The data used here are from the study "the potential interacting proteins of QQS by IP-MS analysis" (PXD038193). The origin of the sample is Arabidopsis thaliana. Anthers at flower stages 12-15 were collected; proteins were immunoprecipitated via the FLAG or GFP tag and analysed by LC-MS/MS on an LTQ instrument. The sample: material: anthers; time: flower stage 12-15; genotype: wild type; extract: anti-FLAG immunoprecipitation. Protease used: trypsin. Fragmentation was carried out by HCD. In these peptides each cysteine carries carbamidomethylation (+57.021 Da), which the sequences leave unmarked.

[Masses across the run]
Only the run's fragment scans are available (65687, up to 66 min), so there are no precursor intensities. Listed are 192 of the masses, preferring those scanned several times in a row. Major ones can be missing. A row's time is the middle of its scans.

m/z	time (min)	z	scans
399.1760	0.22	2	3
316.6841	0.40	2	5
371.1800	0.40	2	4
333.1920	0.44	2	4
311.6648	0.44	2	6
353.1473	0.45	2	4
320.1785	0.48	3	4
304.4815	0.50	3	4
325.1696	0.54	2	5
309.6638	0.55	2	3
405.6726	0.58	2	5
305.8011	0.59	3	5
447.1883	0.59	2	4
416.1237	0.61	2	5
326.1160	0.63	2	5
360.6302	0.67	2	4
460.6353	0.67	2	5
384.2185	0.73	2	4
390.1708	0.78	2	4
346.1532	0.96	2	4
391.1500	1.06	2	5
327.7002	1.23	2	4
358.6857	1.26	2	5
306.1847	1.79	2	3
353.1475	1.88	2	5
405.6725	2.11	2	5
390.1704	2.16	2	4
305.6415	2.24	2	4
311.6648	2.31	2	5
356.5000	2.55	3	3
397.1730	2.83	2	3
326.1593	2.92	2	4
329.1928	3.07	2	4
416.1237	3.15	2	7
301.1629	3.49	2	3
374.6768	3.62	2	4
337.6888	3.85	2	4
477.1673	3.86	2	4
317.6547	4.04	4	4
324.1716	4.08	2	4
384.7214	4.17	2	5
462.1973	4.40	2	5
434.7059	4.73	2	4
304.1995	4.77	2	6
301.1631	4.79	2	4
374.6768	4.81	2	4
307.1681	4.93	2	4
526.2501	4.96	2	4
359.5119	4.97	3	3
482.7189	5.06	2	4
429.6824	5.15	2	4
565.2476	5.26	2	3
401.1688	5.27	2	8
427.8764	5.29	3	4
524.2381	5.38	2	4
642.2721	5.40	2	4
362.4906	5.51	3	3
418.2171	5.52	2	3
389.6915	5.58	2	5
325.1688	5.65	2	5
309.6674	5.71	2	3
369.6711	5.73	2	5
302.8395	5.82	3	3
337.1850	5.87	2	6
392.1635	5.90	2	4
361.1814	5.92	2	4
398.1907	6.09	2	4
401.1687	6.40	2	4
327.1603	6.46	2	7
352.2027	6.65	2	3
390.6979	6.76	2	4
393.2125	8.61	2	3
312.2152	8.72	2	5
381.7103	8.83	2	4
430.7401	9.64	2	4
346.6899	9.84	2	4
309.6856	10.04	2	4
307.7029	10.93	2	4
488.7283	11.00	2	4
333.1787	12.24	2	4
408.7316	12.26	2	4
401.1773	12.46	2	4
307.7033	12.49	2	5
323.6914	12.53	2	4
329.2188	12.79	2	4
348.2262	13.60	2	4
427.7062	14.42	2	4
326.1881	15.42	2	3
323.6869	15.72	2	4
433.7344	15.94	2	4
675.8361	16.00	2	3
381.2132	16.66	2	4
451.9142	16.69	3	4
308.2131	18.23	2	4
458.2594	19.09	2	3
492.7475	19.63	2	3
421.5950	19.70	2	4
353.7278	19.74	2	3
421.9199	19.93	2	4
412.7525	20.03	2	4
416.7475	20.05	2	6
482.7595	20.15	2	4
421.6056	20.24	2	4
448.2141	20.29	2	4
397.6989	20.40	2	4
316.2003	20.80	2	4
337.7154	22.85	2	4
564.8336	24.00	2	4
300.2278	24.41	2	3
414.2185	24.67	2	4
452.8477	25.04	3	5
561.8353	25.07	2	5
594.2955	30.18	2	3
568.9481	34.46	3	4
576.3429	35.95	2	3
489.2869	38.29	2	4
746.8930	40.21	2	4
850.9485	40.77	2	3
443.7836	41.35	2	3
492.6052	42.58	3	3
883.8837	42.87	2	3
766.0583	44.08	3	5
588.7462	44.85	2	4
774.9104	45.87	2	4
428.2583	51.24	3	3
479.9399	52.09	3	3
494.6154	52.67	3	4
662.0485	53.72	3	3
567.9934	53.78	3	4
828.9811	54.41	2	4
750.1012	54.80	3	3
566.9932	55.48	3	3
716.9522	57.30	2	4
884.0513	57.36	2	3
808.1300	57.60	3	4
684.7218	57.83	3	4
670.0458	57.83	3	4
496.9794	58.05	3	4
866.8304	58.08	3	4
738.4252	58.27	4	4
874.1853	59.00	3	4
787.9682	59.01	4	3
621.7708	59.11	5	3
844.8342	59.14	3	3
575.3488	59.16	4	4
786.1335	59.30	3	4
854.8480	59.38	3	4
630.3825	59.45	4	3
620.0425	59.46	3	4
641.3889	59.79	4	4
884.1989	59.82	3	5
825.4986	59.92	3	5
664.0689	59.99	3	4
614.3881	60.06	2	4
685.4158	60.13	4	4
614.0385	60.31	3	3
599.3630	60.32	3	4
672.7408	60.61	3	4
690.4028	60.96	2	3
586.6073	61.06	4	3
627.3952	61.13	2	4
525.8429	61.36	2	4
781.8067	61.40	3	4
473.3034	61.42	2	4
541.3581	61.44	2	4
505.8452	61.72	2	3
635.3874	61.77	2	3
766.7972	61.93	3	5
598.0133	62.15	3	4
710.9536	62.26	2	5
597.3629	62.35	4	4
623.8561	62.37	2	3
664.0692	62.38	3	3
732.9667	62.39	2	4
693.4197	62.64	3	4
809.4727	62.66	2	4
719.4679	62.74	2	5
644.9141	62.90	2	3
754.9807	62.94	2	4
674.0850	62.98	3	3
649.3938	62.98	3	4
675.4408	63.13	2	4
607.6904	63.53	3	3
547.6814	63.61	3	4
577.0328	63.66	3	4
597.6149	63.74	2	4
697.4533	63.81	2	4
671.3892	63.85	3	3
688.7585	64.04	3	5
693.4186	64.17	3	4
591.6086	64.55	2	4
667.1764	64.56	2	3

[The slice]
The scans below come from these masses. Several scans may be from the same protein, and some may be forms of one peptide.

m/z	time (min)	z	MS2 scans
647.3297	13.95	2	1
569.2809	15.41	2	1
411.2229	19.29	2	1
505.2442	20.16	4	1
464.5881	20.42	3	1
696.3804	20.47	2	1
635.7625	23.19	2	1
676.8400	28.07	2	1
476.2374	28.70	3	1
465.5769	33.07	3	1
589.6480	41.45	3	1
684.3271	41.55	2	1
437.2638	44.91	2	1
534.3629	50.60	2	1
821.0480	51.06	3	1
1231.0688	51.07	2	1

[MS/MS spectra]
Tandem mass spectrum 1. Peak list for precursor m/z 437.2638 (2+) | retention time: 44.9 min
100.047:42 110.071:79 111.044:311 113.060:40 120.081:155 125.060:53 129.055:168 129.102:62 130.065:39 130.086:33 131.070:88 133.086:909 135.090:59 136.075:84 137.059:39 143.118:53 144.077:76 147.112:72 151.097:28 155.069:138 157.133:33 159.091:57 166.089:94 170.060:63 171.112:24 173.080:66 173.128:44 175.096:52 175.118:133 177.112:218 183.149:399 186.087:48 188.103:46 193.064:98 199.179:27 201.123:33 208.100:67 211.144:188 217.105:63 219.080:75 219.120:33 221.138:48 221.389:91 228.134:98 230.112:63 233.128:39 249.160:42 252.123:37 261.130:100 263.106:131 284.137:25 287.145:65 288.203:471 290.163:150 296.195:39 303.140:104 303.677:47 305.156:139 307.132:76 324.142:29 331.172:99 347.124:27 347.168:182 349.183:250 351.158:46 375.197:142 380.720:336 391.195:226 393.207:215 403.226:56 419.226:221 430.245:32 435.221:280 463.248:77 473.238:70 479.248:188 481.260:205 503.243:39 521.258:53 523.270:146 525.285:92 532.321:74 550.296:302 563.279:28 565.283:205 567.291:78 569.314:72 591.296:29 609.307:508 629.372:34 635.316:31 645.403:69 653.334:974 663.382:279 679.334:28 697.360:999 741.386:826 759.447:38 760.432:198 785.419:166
Ions assigned: 175.118 -> y1, 288.203 -> y2, 403.226 -> y3, 550.296 -> y4, 663.382 -> y5, 760.432 -> y6, 380.720 -> y6(2+), 211.144 -> b2, 183.149 -> a2, 120.081 -> imm. F
Candidates, best first:
1) IPLFDLR, 99%
Source protein: Alpha/beta-Hydrolases superfamily protein (MXI10.2, F4KA67)

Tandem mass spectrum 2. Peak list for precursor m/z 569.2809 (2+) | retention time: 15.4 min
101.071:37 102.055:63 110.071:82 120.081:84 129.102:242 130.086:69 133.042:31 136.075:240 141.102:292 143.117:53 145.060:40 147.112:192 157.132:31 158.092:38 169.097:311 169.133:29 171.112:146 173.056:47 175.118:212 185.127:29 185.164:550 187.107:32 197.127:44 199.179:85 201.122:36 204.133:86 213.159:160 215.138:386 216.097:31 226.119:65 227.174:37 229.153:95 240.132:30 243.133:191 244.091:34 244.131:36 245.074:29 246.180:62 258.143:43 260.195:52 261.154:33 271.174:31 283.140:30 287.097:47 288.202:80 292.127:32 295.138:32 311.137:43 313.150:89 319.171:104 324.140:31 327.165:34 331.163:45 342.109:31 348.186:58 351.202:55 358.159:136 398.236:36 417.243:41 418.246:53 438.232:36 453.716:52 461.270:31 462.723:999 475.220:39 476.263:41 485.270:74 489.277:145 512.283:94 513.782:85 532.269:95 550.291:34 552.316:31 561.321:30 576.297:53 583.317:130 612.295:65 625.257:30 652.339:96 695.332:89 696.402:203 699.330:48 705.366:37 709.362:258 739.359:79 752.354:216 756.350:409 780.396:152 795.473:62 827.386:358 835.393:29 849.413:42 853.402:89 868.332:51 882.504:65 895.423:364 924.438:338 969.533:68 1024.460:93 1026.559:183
Ions assigned: 175.118 -> y1, 319.171 -> y3, 489.277 -> y5, 652.339 -> y6, 709.362 -> y7, 780.396 -> y8, 895.423 -> y9, 1024.460 -> y10, 243.133 -> b2, 358.159 -> b3, 158.092 -> y1-17, 215.138 -> a2, 244.091 -> DAG internal, 292.127 -> AGY internal, 102.055 -> imm. E, 136.075 -> imm. Y
Candidates, best first:
1) LEDAGYAVGSR, 99%
Source protein: Trafficking protein particle complex subunit (TRAPPC5, Q9FGU1)
Further peaks fit a co-eluting peptide: VIPAGSSSSFGK (2+), giving 147.112 -> y1, 204.133 -> y2, 213.159 -> b2, 351.202 -> y3, 438.232 -> y4, 612.295 -> y6, 699.330 -> y7, 756.350 -> y8, 827.386 -> y9, 924.438 -> y10

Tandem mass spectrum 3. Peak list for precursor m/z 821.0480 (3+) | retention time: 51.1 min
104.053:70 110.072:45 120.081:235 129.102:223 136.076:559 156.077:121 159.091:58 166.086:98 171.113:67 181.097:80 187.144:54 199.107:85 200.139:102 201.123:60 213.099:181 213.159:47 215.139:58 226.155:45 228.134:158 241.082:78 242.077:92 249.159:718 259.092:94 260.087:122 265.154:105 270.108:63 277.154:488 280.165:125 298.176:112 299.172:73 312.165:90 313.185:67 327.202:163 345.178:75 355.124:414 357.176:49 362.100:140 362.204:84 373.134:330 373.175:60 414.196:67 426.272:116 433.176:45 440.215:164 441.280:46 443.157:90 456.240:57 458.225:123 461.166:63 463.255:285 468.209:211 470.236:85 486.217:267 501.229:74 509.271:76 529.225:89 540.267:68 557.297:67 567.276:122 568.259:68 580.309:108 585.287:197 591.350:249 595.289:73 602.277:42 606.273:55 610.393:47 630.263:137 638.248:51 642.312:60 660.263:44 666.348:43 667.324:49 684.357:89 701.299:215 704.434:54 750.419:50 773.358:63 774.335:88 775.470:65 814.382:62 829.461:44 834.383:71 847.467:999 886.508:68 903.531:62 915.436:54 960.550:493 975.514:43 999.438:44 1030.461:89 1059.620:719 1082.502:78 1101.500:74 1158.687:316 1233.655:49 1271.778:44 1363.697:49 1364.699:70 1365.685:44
Ions assigned: 156.077 -> y1, 213.099 -> y2, 312.165 -> y3, 470.236 -> y5, 630.263 -> y6, 701.299 -> y7, 814.382 -> y8, 915.436 -> y9, 458.225 -> y9(2+), 1030.461 -> y10, 1101.500 -> y11, 260.087 -> b3, 373.175 -> b4, 501.229 -> b5, 602.277 -> b6, 774.335 -> b8, 999.438 -> b11, 242.077 -> b3-18, 345.178 -> a4, 110.072 -> imm. H, 120.081 -> imm. F
Candidates, best first:
1) DSGLQTGDPAGFTLADTLACGTVGH, 99%
Source protein: Photosystem I reaction center subunit psaK, chloroplastic (PSAK, Q9SUI5)

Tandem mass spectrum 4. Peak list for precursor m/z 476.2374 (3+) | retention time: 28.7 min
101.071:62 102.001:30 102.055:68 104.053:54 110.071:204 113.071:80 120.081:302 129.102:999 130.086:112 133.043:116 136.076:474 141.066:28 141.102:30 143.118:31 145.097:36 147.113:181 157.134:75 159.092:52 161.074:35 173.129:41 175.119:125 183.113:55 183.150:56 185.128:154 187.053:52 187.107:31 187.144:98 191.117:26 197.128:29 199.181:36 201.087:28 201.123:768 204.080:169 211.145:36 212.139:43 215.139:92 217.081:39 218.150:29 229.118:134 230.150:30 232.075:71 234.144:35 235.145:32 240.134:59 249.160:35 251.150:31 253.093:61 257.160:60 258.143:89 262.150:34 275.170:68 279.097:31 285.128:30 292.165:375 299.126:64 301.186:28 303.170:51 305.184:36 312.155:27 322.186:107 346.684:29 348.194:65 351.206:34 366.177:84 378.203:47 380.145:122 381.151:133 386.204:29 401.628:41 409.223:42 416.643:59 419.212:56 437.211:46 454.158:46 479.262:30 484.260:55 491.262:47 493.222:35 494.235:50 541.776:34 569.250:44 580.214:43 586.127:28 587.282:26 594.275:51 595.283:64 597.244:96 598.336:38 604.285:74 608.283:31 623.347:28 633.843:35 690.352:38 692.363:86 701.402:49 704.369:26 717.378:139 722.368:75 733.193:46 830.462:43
Ions assigned: 147.113 -> y1, 275.170 -> y2, 604.285 -> y5, 717.378 -> y6, 830.462 -> y7, 484.260 -> y8(2+), 541.776 -> y9(2+), 633.843 -> y11(2+), 232.075 -> b2, 597.244 -> b5, 299.126 -> b5(2+), 129.102 -> y1-18, 130.086 -> y1-17, 257.160 -> y2-18, 258.143 -> y2-17, 386.204 -> y3-18, 133.043 -> a1, 204.080 -> a2, 569.250 -> a5, 101.071 -> imm. Q, 102.055 -> imm. E, 110.071 -> imm. H
Candidates, best first:
1) CAIDHILEAEQK, 99%
Source protein: Trans-cinnamate 4-monooxygenase (CYP73A5, P92994)
Further peaks fit a co-eluting peptide: HGADLNDPLWSAK (3+), giving 218.150 -> y2, 305.184 -> y3, 381.151 -> b4, 491.262 -> y4, 494.235 -> b5, 701.402 -> y6

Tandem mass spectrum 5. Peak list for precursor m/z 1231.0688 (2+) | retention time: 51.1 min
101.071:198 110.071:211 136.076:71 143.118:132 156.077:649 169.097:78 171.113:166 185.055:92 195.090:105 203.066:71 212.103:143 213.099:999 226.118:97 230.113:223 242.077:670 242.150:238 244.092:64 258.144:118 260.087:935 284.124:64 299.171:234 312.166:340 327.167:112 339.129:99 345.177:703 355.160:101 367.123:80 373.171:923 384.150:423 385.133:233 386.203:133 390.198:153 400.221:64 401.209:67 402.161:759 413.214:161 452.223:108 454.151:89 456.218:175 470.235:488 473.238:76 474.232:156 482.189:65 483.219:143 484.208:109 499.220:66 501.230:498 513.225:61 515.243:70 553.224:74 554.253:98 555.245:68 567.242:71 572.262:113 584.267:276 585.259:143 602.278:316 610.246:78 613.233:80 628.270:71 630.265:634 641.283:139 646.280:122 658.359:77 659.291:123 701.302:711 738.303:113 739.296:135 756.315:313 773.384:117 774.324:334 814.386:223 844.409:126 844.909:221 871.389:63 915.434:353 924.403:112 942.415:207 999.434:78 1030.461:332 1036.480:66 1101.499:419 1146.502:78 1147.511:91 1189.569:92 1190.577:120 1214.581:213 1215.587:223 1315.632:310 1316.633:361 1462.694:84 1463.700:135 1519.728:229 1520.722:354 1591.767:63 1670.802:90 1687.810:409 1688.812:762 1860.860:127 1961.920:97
Same neutral mass as scan 3, in a different charge state and at about the same time. Shared peaks include scan 3's y3, y5, y6, y7, y8, y9, y10 and y11.
Ions assigned: 156.077 -> y1, 213.099 -> y2, 312.166 -> y3, 413.214 -> y4, 470.235 -> y5, 630.265 -> y6, 701.302 -> y7, 814.386 -> y8, 915.434 -> y9, 1030.461 -> y10, 1101.499 -> y11, 1214.581 -> y12, 1315.632 -> y13, 1462.694 -> y14, 1519.728 -> y15, 1687.810 -> y17, 844.409 -> y17(2+), 203.066 -> b2, 260.087 -> b3, 373.171 -> b4, 501.230 -> b5, 602.278 -> b6, 774.324 -> b8, 942.415 -> b10, 999.434 -> b11, 1146.502 -> b12, 452.223 -> y5-18, 1036.480 -> y21-17(2+), 185.055 -> b2-18, 242.077 -> b3-18, 355.160 -> b4-18, 483.219 -> b5-18, 484.208 -> b5-17, 584.267 -> b6-18, 641.283 -> b7-18, 756.315 -> b8-18, 924.403 -> b10-18, 345.177 -> a4, 473.238 -> a5, 143.118 -> GL-28 internal, 169.097 -> PA internal, 171.113 -> GL internal, 212.103 -> QT-18 internal, 226.118 -> PAG internal, 230.113 -> QT internal, 242.150 -> LQ internal, 258.144 -> SGL internal, 284.124 -> DPA internal, 299.171 -> GLQ internal, 386.203 -> SGLQ internal, 400.221 -> GLQT internal, 402.161 -> QTGD internal, 474.232 -> PAGFT internal, 101.071 -> imm. Q, 110.071 -> imm. H, 844.909 -> y17(2+) iso1, 1147.511 -> b12 iso1, 1215.587 -> y12 iso1, 1316.633 -> y13 iso1, 1463.700 -> y14 iso1, 1520.722 -> y15 iso1, 1688.812 -> y17 iso1
Candidates, best first:
1) DSGLQTGDPAGFTLADTLACGTVGH, 99%
Source protein: Photosystem I reaction center subunit psaK, chloroplastic (PSAK, Q9SUI5)

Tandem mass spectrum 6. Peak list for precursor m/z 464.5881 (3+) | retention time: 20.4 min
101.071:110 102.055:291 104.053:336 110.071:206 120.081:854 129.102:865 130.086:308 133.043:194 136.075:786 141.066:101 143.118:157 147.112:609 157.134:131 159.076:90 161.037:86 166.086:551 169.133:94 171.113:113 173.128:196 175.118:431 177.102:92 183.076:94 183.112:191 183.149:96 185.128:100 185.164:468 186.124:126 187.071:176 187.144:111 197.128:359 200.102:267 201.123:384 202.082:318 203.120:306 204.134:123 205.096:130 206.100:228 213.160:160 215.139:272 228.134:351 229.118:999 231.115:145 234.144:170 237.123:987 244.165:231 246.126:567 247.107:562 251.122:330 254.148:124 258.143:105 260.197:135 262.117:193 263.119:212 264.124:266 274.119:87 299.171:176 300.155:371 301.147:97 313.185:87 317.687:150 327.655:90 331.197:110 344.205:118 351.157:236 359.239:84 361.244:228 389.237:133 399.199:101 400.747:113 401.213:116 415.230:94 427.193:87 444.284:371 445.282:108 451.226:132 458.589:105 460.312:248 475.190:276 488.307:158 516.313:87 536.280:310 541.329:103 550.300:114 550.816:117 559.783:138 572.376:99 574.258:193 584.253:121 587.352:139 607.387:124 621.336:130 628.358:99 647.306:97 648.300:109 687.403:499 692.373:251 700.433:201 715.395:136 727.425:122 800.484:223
Ions assigned: 147.112 -> y1, 234.144 -> y2, 444.284 -> y4, 572.376 -> y5, 687.403 -> y6, 344.205 -> y6(2+), 800.484 -> y7, 400.747 -> y7(2+), 550.816 -> y10(2+), 129.102 -> y1-18, 130.086 -> y1-17, 274.119 -> b2-18, 475.190 -> b4-18, 574.258 -> b5-18, 101.071 -> a1, 458.589 -> prec-18(3+), 136.075 -> imm. Y
Candidates, best first:
1) QYSNVLDKPLSK, 99%
Source protein: Trafficking protein particle complex subunit (TRAPPC5, Q9FGU1)

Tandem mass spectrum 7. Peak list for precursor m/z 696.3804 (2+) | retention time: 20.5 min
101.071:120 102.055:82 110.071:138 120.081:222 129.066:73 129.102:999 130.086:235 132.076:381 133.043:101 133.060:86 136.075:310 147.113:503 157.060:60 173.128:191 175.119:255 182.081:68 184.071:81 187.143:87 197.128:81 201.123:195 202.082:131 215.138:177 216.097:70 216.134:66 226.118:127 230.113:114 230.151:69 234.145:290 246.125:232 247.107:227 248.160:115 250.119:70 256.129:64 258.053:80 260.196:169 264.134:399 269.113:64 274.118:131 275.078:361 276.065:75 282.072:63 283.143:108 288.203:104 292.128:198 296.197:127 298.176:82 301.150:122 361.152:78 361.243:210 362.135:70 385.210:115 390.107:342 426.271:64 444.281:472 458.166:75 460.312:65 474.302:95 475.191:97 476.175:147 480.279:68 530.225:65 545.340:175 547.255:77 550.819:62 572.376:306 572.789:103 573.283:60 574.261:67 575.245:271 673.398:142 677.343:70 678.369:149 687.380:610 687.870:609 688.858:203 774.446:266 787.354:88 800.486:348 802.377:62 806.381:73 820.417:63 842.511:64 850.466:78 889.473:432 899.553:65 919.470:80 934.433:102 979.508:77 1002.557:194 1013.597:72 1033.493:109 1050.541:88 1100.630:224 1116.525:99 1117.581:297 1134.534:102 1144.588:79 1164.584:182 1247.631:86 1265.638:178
The same neutral mass as scan 6, in a different charge state and at about the same time. The peaks in common include that scan's y1, y2, y4, y5, y7 and y10(2+).
Ions assigned: 147.113 -> y1, 234.145 -> y2, 444.281 -> y4, 572.376 -> y5, 800.486 -> y7, 899.553 -> y8, 1013.597 -> y9, 1100.630 -> y10, 550.819 -> y10(2+), 292.128 -> b2, 129.102 -> y1-18, 130.086 -> y1-17, 216.134 -> y2-18, 426.271 -> y4-18, 274.118 -> b2-18, 361.152 -> b3-18, 362.135 -> b3-17, 475.191 -> b4-18, 476.175 -> b4-17, 574.261 -> b5-18, 575.245 -> b5-17, 802.377 -> b7-18, 101.071 -> a1, 264.134 -> a2, 687.380 -> prec-18(2+), 687.870 -> prec-17(2+), 298.176 -> PLS internal, 301.150 -> SNV internal, 136.075 -> imm. Y
Candidates, best first:
1) QYSNVLDKPLSK, 99%
Source protein: Trafficking protein particle complex subunit (TRAPPC5, Q9FGU1)

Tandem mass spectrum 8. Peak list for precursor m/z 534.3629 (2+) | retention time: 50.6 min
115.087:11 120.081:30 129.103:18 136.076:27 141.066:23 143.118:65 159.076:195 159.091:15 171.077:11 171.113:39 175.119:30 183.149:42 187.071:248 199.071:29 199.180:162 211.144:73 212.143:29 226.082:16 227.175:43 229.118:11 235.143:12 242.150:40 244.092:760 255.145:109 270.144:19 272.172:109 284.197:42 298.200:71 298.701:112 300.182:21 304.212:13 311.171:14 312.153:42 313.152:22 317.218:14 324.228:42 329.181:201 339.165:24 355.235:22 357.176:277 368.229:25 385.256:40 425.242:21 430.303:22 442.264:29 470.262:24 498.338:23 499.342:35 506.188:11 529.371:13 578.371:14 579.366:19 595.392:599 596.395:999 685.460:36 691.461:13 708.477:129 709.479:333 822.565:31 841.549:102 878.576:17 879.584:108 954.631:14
Ions assigned: 317.218 -> y3, 430.303 -> y4, 529.371 -> y5, 685.460 -> y7, 841.549 -> y9, 954.631 -> y10, 227.175 -> b2, 284.197 -> b3, 129.103 -> y1-18, 199.180 -> a2
Candidates, best first:
1) IIGVGVVLGLK, 90%
Source protein: Photosystem I reaction center subunit psaK, chloroplastic (PSAK, Q9SUI5)

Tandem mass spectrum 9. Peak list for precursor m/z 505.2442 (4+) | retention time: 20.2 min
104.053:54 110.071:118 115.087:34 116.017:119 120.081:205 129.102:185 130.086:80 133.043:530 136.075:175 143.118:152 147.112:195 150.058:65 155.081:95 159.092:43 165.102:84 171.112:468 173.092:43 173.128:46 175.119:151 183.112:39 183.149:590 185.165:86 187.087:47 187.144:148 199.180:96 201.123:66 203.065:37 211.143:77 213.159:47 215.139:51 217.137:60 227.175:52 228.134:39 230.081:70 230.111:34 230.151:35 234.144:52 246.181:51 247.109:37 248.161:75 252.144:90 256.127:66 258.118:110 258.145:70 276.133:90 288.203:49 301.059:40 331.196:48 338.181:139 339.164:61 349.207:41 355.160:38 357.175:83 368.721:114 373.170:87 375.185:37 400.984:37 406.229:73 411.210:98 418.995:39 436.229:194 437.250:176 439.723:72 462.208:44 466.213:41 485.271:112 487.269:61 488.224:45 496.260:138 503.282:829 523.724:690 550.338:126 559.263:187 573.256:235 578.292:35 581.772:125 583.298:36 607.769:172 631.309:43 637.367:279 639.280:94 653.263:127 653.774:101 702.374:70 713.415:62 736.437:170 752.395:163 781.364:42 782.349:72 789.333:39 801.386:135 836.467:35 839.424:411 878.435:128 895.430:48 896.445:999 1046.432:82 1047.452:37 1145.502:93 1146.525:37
Ions assigned: none
Candidates, best first: no confident match
Seems to contain ions of: IGSDSLVYR (2+), giving 171.112 -> b2, 175.119 -> y1, 258.145 -> b3, 338.181 -> y2, 373.170 -> b4, 437.250 -> y3, 550.338 -> y4, 637.367 -> y5, 752.395 -> y6, 839.424 -> y7, 896.445 -> y8

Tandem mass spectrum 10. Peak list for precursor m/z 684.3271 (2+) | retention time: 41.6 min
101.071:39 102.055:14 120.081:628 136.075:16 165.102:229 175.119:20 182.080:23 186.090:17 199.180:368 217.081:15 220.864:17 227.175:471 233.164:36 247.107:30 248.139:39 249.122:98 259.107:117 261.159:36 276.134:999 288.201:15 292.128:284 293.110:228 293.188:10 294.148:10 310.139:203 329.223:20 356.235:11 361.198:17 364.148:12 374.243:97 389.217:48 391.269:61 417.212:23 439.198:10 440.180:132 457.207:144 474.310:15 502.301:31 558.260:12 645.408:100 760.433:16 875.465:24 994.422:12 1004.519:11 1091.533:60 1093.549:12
Ions assigned: 175.119 -> y1, 288.201 -> y2, 645.408 -> y5, 760.433 -> y6, 875.465 -> y7, 1091.533 -> y9, 364.148 -> b3, 259.107 -> b2-18, 249.122 -> a2, 374.243 -> LFL internal, 102.055 -> imm. E, 120.081 -> imm. F
Candidates, best first:
1) FESEDDPLFLR, 99%
Source protein: Trans-cinnamate 4-monooxygenase (CYP73A5, P92994)

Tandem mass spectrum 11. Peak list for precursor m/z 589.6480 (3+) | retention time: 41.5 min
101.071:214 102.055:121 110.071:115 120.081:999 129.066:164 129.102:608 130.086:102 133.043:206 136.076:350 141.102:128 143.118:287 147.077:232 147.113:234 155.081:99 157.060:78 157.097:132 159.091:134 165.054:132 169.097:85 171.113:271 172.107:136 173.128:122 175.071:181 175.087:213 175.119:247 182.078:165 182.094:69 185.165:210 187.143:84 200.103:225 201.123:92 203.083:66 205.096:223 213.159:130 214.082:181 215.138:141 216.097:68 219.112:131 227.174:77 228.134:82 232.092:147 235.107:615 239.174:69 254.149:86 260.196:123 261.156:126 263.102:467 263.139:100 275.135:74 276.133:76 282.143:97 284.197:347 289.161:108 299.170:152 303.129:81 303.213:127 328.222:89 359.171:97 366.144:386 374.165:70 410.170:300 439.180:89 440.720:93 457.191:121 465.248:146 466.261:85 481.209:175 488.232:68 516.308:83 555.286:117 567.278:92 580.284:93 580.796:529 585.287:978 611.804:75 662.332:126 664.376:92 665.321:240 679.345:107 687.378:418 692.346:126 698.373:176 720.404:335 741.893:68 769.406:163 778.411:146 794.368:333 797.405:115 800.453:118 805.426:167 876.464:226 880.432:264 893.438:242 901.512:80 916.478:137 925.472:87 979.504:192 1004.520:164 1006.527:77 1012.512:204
Ions assigned: none
Candidates, best first: not identified

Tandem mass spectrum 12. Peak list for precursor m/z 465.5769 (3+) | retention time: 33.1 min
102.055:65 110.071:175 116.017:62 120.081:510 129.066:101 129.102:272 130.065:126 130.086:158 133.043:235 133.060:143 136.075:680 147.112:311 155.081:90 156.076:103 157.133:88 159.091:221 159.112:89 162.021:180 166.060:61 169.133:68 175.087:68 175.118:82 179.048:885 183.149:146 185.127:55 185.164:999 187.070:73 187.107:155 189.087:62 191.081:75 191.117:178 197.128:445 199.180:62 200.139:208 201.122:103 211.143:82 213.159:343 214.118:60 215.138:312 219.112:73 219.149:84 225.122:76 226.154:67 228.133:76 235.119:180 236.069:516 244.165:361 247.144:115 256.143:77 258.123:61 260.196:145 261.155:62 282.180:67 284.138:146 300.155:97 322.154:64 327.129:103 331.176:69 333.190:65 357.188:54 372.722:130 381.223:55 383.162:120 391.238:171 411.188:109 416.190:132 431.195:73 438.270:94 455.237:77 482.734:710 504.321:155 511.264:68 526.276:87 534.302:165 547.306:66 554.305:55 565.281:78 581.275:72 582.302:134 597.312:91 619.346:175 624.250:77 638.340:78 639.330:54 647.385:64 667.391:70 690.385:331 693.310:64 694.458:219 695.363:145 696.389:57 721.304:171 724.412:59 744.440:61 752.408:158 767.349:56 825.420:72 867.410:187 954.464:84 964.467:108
Ions assigned: 147.112 -> y1, 244.165 -> y2, 381.223 -> y3, 191.117 -> y3(2+), 638.340 -> y5, 867.410 -> y8, 964.467 -> y9, 482.734 -> y9(2+), 213.159 -> b2, 129.102 -> y1-18, 130.086 -> y1-17, 226.154 -> y2-18, 185.164 -> a2, 327.129 -> PGGD internal, 110.071 -> imm. H, 120.081 -> imm. F, 159.091 -> imm. W
Candidates, best first:
1) IVFAPGGDAWHPK, 99%
Source protein: hypothetical protein (AT9943_LOCUS16255, A0A7G2EZI5)
Further peaks fit a co-eluting peptide: IVNLEDLAAGHNK (3+), giving 261.155 -> y2, 455.237 -> y4, 526.276 -> y5, 597.312 -> y6, 825.420 -> y8, 954.464 -> y9

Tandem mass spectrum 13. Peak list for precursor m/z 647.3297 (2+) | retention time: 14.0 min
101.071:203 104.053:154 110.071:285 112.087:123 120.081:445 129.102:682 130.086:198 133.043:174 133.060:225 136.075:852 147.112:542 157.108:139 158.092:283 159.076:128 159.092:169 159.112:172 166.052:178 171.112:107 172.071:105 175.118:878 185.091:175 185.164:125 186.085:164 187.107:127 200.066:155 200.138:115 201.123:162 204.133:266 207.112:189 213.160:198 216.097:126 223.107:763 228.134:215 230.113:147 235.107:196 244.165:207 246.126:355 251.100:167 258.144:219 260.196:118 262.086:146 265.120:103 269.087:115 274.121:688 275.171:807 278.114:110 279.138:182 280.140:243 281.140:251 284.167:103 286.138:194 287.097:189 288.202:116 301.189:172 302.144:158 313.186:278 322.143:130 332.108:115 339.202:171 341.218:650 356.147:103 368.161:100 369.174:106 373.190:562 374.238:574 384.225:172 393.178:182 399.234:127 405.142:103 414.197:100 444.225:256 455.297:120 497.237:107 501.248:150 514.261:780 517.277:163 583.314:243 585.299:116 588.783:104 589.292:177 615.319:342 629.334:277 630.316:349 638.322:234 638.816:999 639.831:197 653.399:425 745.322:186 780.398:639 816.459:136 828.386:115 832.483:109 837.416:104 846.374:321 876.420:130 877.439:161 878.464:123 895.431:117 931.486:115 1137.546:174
Compared with scan 2, this peptide measures about 156.10 Da heavier. Shared peaks include scan 2's y1, y8 and y9. Moved by the same mass: scan 2's b2 to 399.234 (b3 here), b3 to 514.261 (b4 here).
Ions assigned: 175.118 -> y1, 780.398 -> y8, 895.431 -> y9, 1137.546 -> y11, 399.234 -> b3, 514.261 -> b4, 585.299 -> b5, 876.420 -> b8, 157.108 -> y1-18, 158.092 -> y1-17, 302.144 -> y3-17, 497.237 -> b4-17, 638.322 -> prec-18(2+), 638.816 -> prec-17(2+), 228.134 -> AVG internal, 112.087 -> imm. R-17, 136.075 -> imm. Y
Candidates, best first:
1) RLEDAGYAVGSR, 99%
Source protein: Trafficking protein particle complex subunit (TRAPPC5, Q9FGU1)

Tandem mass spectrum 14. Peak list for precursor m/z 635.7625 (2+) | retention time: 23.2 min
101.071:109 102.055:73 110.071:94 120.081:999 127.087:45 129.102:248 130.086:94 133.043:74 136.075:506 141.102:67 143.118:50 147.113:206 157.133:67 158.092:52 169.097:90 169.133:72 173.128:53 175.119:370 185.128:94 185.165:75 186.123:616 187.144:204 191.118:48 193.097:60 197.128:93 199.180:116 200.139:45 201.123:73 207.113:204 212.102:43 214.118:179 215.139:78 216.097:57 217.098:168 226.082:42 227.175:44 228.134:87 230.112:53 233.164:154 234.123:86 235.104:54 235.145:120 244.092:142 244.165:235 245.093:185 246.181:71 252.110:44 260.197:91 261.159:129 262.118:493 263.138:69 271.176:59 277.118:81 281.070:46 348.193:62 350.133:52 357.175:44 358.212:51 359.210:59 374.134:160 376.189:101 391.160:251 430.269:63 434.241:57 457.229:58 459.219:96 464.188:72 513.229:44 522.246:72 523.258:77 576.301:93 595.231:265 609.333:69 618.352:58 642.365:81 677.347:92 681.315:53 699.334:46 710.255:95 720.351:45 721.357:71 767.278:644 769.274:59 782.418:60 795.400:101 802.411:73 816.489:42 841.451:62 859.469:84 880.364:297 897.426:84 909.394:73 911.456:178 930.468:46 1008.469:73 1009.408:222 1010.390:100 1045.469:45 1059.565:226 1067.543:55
Ions assigned: 175.119 -> y1, 464.188 -> y3, 595.231 -> y4, 710.255 -> y5, 767.278 -> y6, 880.364 -> y7, 1009.408 -> y8, 262.118 -> b2, 391.160 -> b3, 158.092 -> y1-17, 245.093 -> b2-17, 374.134 -> b3-17, 234.123 -> a2, 357.175 -> NEL internal, 102.055 -> imm. E, 120.081 -> imm. F, 133.043 -> imm. C(cam)
Candidates, best first:
1) FNELGDMCER, 99%
Source protein: hypothetical protein (AT9943_LOCUS16255, A0A7G2EZI5)

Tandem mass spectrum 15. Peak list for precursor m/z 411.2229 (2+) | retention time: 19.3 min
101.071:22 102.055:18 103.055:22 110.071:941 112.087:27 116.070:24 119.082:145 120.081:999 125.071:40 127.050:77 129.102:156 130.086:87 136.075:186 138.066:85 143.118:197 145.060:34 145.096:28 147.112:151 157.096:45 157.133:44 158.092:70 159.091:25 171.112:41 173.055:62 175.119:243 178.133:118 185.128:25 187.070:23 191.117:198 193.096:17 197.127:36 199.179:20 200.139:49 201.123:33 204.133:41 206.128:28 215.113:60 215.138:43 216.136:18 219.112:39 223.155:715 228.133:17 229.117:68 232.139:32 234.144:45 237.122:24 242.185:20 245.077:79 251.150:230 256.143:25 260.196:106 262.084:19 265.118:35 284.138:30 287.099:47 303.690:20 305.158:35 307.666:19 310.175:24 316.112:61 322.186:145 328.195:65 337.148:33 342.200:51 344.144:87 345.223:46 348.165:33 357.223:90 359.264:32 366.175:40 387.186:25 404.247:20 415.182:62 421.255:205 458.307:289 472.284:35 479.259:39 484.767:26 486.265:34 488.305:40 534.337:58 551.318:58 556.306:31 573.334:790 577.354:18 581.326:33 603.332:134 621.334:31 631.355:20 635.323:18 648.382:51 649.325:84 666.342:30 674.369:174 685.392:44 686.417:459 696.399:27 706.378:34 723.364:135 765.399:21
Ions assigned: 147.112 -> y1, 260.196 -> y2, 359.264 -> y3, 488.305 -> y4, 603.332 -> y5, 674.369 -> y6, 219.112 -> b2, 129.102 -> y1-18, 130.086 -> y1-17, 242.185 -> y2-18, 191.117 -> a2, 102.055 -> imm. E, 120.081 -> imm. F
Candidates, best first:
1) FADEVLK, 99%
Source protein: Trafficking protein particle complex subunit (TRAPPC5, Q9FGU1)
Further peaks fit a co-eluting peptide: VGDFGLSK (2+), giving 157.096 -> b2, 234.144 -> y2, 404.247 -> y4, 551.318 -> y5, 666.342 -> y6, 723.364 -> y7

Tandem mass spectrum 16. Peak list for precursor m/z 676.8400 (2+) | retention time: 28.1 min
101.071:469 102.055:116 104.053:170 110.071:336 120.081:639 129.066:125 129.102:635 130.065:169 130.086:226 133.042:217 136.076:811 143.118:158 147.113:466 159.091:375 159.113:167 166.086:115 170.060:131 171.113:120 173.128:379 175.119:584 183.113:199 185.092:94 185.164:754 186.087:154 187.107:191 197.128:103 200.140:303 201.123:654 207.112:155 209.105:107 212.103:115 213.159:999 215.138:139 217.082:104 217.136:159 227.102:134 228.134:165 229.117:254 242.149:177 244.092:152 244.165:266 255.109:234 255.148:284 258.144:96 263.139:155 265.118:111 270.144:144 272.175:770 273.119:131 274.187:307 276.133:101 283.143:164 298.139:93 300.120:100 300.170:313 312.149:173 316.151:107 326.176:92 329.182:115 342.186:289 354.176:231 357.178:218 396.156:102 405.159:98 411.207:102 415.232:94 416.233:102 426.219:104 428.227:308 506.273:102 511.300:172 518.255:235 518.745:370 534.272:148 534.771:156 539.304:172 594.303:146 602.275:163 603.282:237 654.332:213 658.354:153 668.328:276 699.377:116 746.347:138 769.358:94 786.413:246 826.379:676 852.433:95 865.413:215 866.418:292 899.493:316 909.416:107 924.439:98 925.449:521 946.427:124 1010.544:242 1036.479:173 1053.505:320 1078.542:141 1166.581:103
Ions assigned: 175.119 -> y1, 426.219 -> y3, 539.304 -> y4, 654.332 -> y5, 769.358 -> y6, 826.379 -> y7, 925.449 -> y8, 1053.505 -> y9, 1166.581 -> y10, 300.170 -> b2, 428.227 -> b3, 1036.479 -> y9-17, 518.255 -> y9-18(2+), 518.745 -> y9-17(2+), 272.175 -> a2, 668.328 -> prec-17(2+), 101.071 -> imm. Q, 110.071 -> imm. H, 159.091 -> imm. W
Candidates, best first:
1) WLQVGDDLNHR, 99%
Source protein: Trans-cinnamate 4-monooxygenase (CYP73A5, P92994)

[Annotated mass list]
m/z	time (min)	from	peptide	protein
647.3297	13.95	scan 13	RLEDAGYAVGSR	TRAPPC5
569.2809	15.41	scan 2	LEDAGYAVGSR	TRAPPC5
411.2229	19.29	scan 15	FADEVLK	TRAPPC5
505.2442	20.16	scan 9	unknown	-
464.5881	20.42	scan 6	QYSNVLDKPLSK	TRAPPC5
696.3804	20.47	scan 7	QYSNVLDKPLSK	TRAPPC5
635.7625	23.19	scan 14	FNELGDMCER	hypothetical protein (A0A7G2EZI5)
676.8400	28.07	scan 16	WLQVGDDLNHR	CYP73A5
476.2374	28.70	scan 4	CAIDHILEAEQK	CYP73A5
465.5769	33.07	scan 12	IVFAPGGDAWHPK	hypothetical protein (A0A7G2EZI5)
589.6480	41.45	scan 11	unknown	-
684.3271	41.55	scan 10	FESEDDPLFLR	CYP73A5
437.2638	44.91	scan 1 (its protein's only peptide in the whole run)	IPLFDLR	MXI10.2 (rests on one peptide)
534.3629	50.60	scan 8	IIGVGVVLGLK	PSAK
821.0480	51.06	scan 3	DSGLQTGDPAGFTLADTLACGTVGH	PSAK
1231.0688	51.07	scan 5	DSGLQTGDPAGFTLADTLACGTVGH	PSAK

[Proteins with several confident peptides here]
- Scans 2, 6, 7, 13 and 15: 4 peptides of Trafficking protein particle complex subunit (TRAPPC5, Q9FGU1). These scans cover residues 9-20, 54-65 and 182-188 of its 195 residues.
- Scans 3, 5 and 8: 2 peptides of Photosystem I reaction center subunit psaK, chloroplastic (PSAK, Q9SUI5). These scans cover residues 90-125 of its 130 residues.
- Scans 4, 10 and 16: 3 peptides of Trans-cinnamate 4-monooxygenase (CYP73A5, P92994). These scans cover residues 46-56, 195-205 and 277-288 of its 505 residues.
- Scans 12 and 14: 2 peptides of hypothetical protein (AT9943_LOCUS16255, A0A7G2EZI5). These scans cover residues 495-504 and 567-579 of its 689 residues.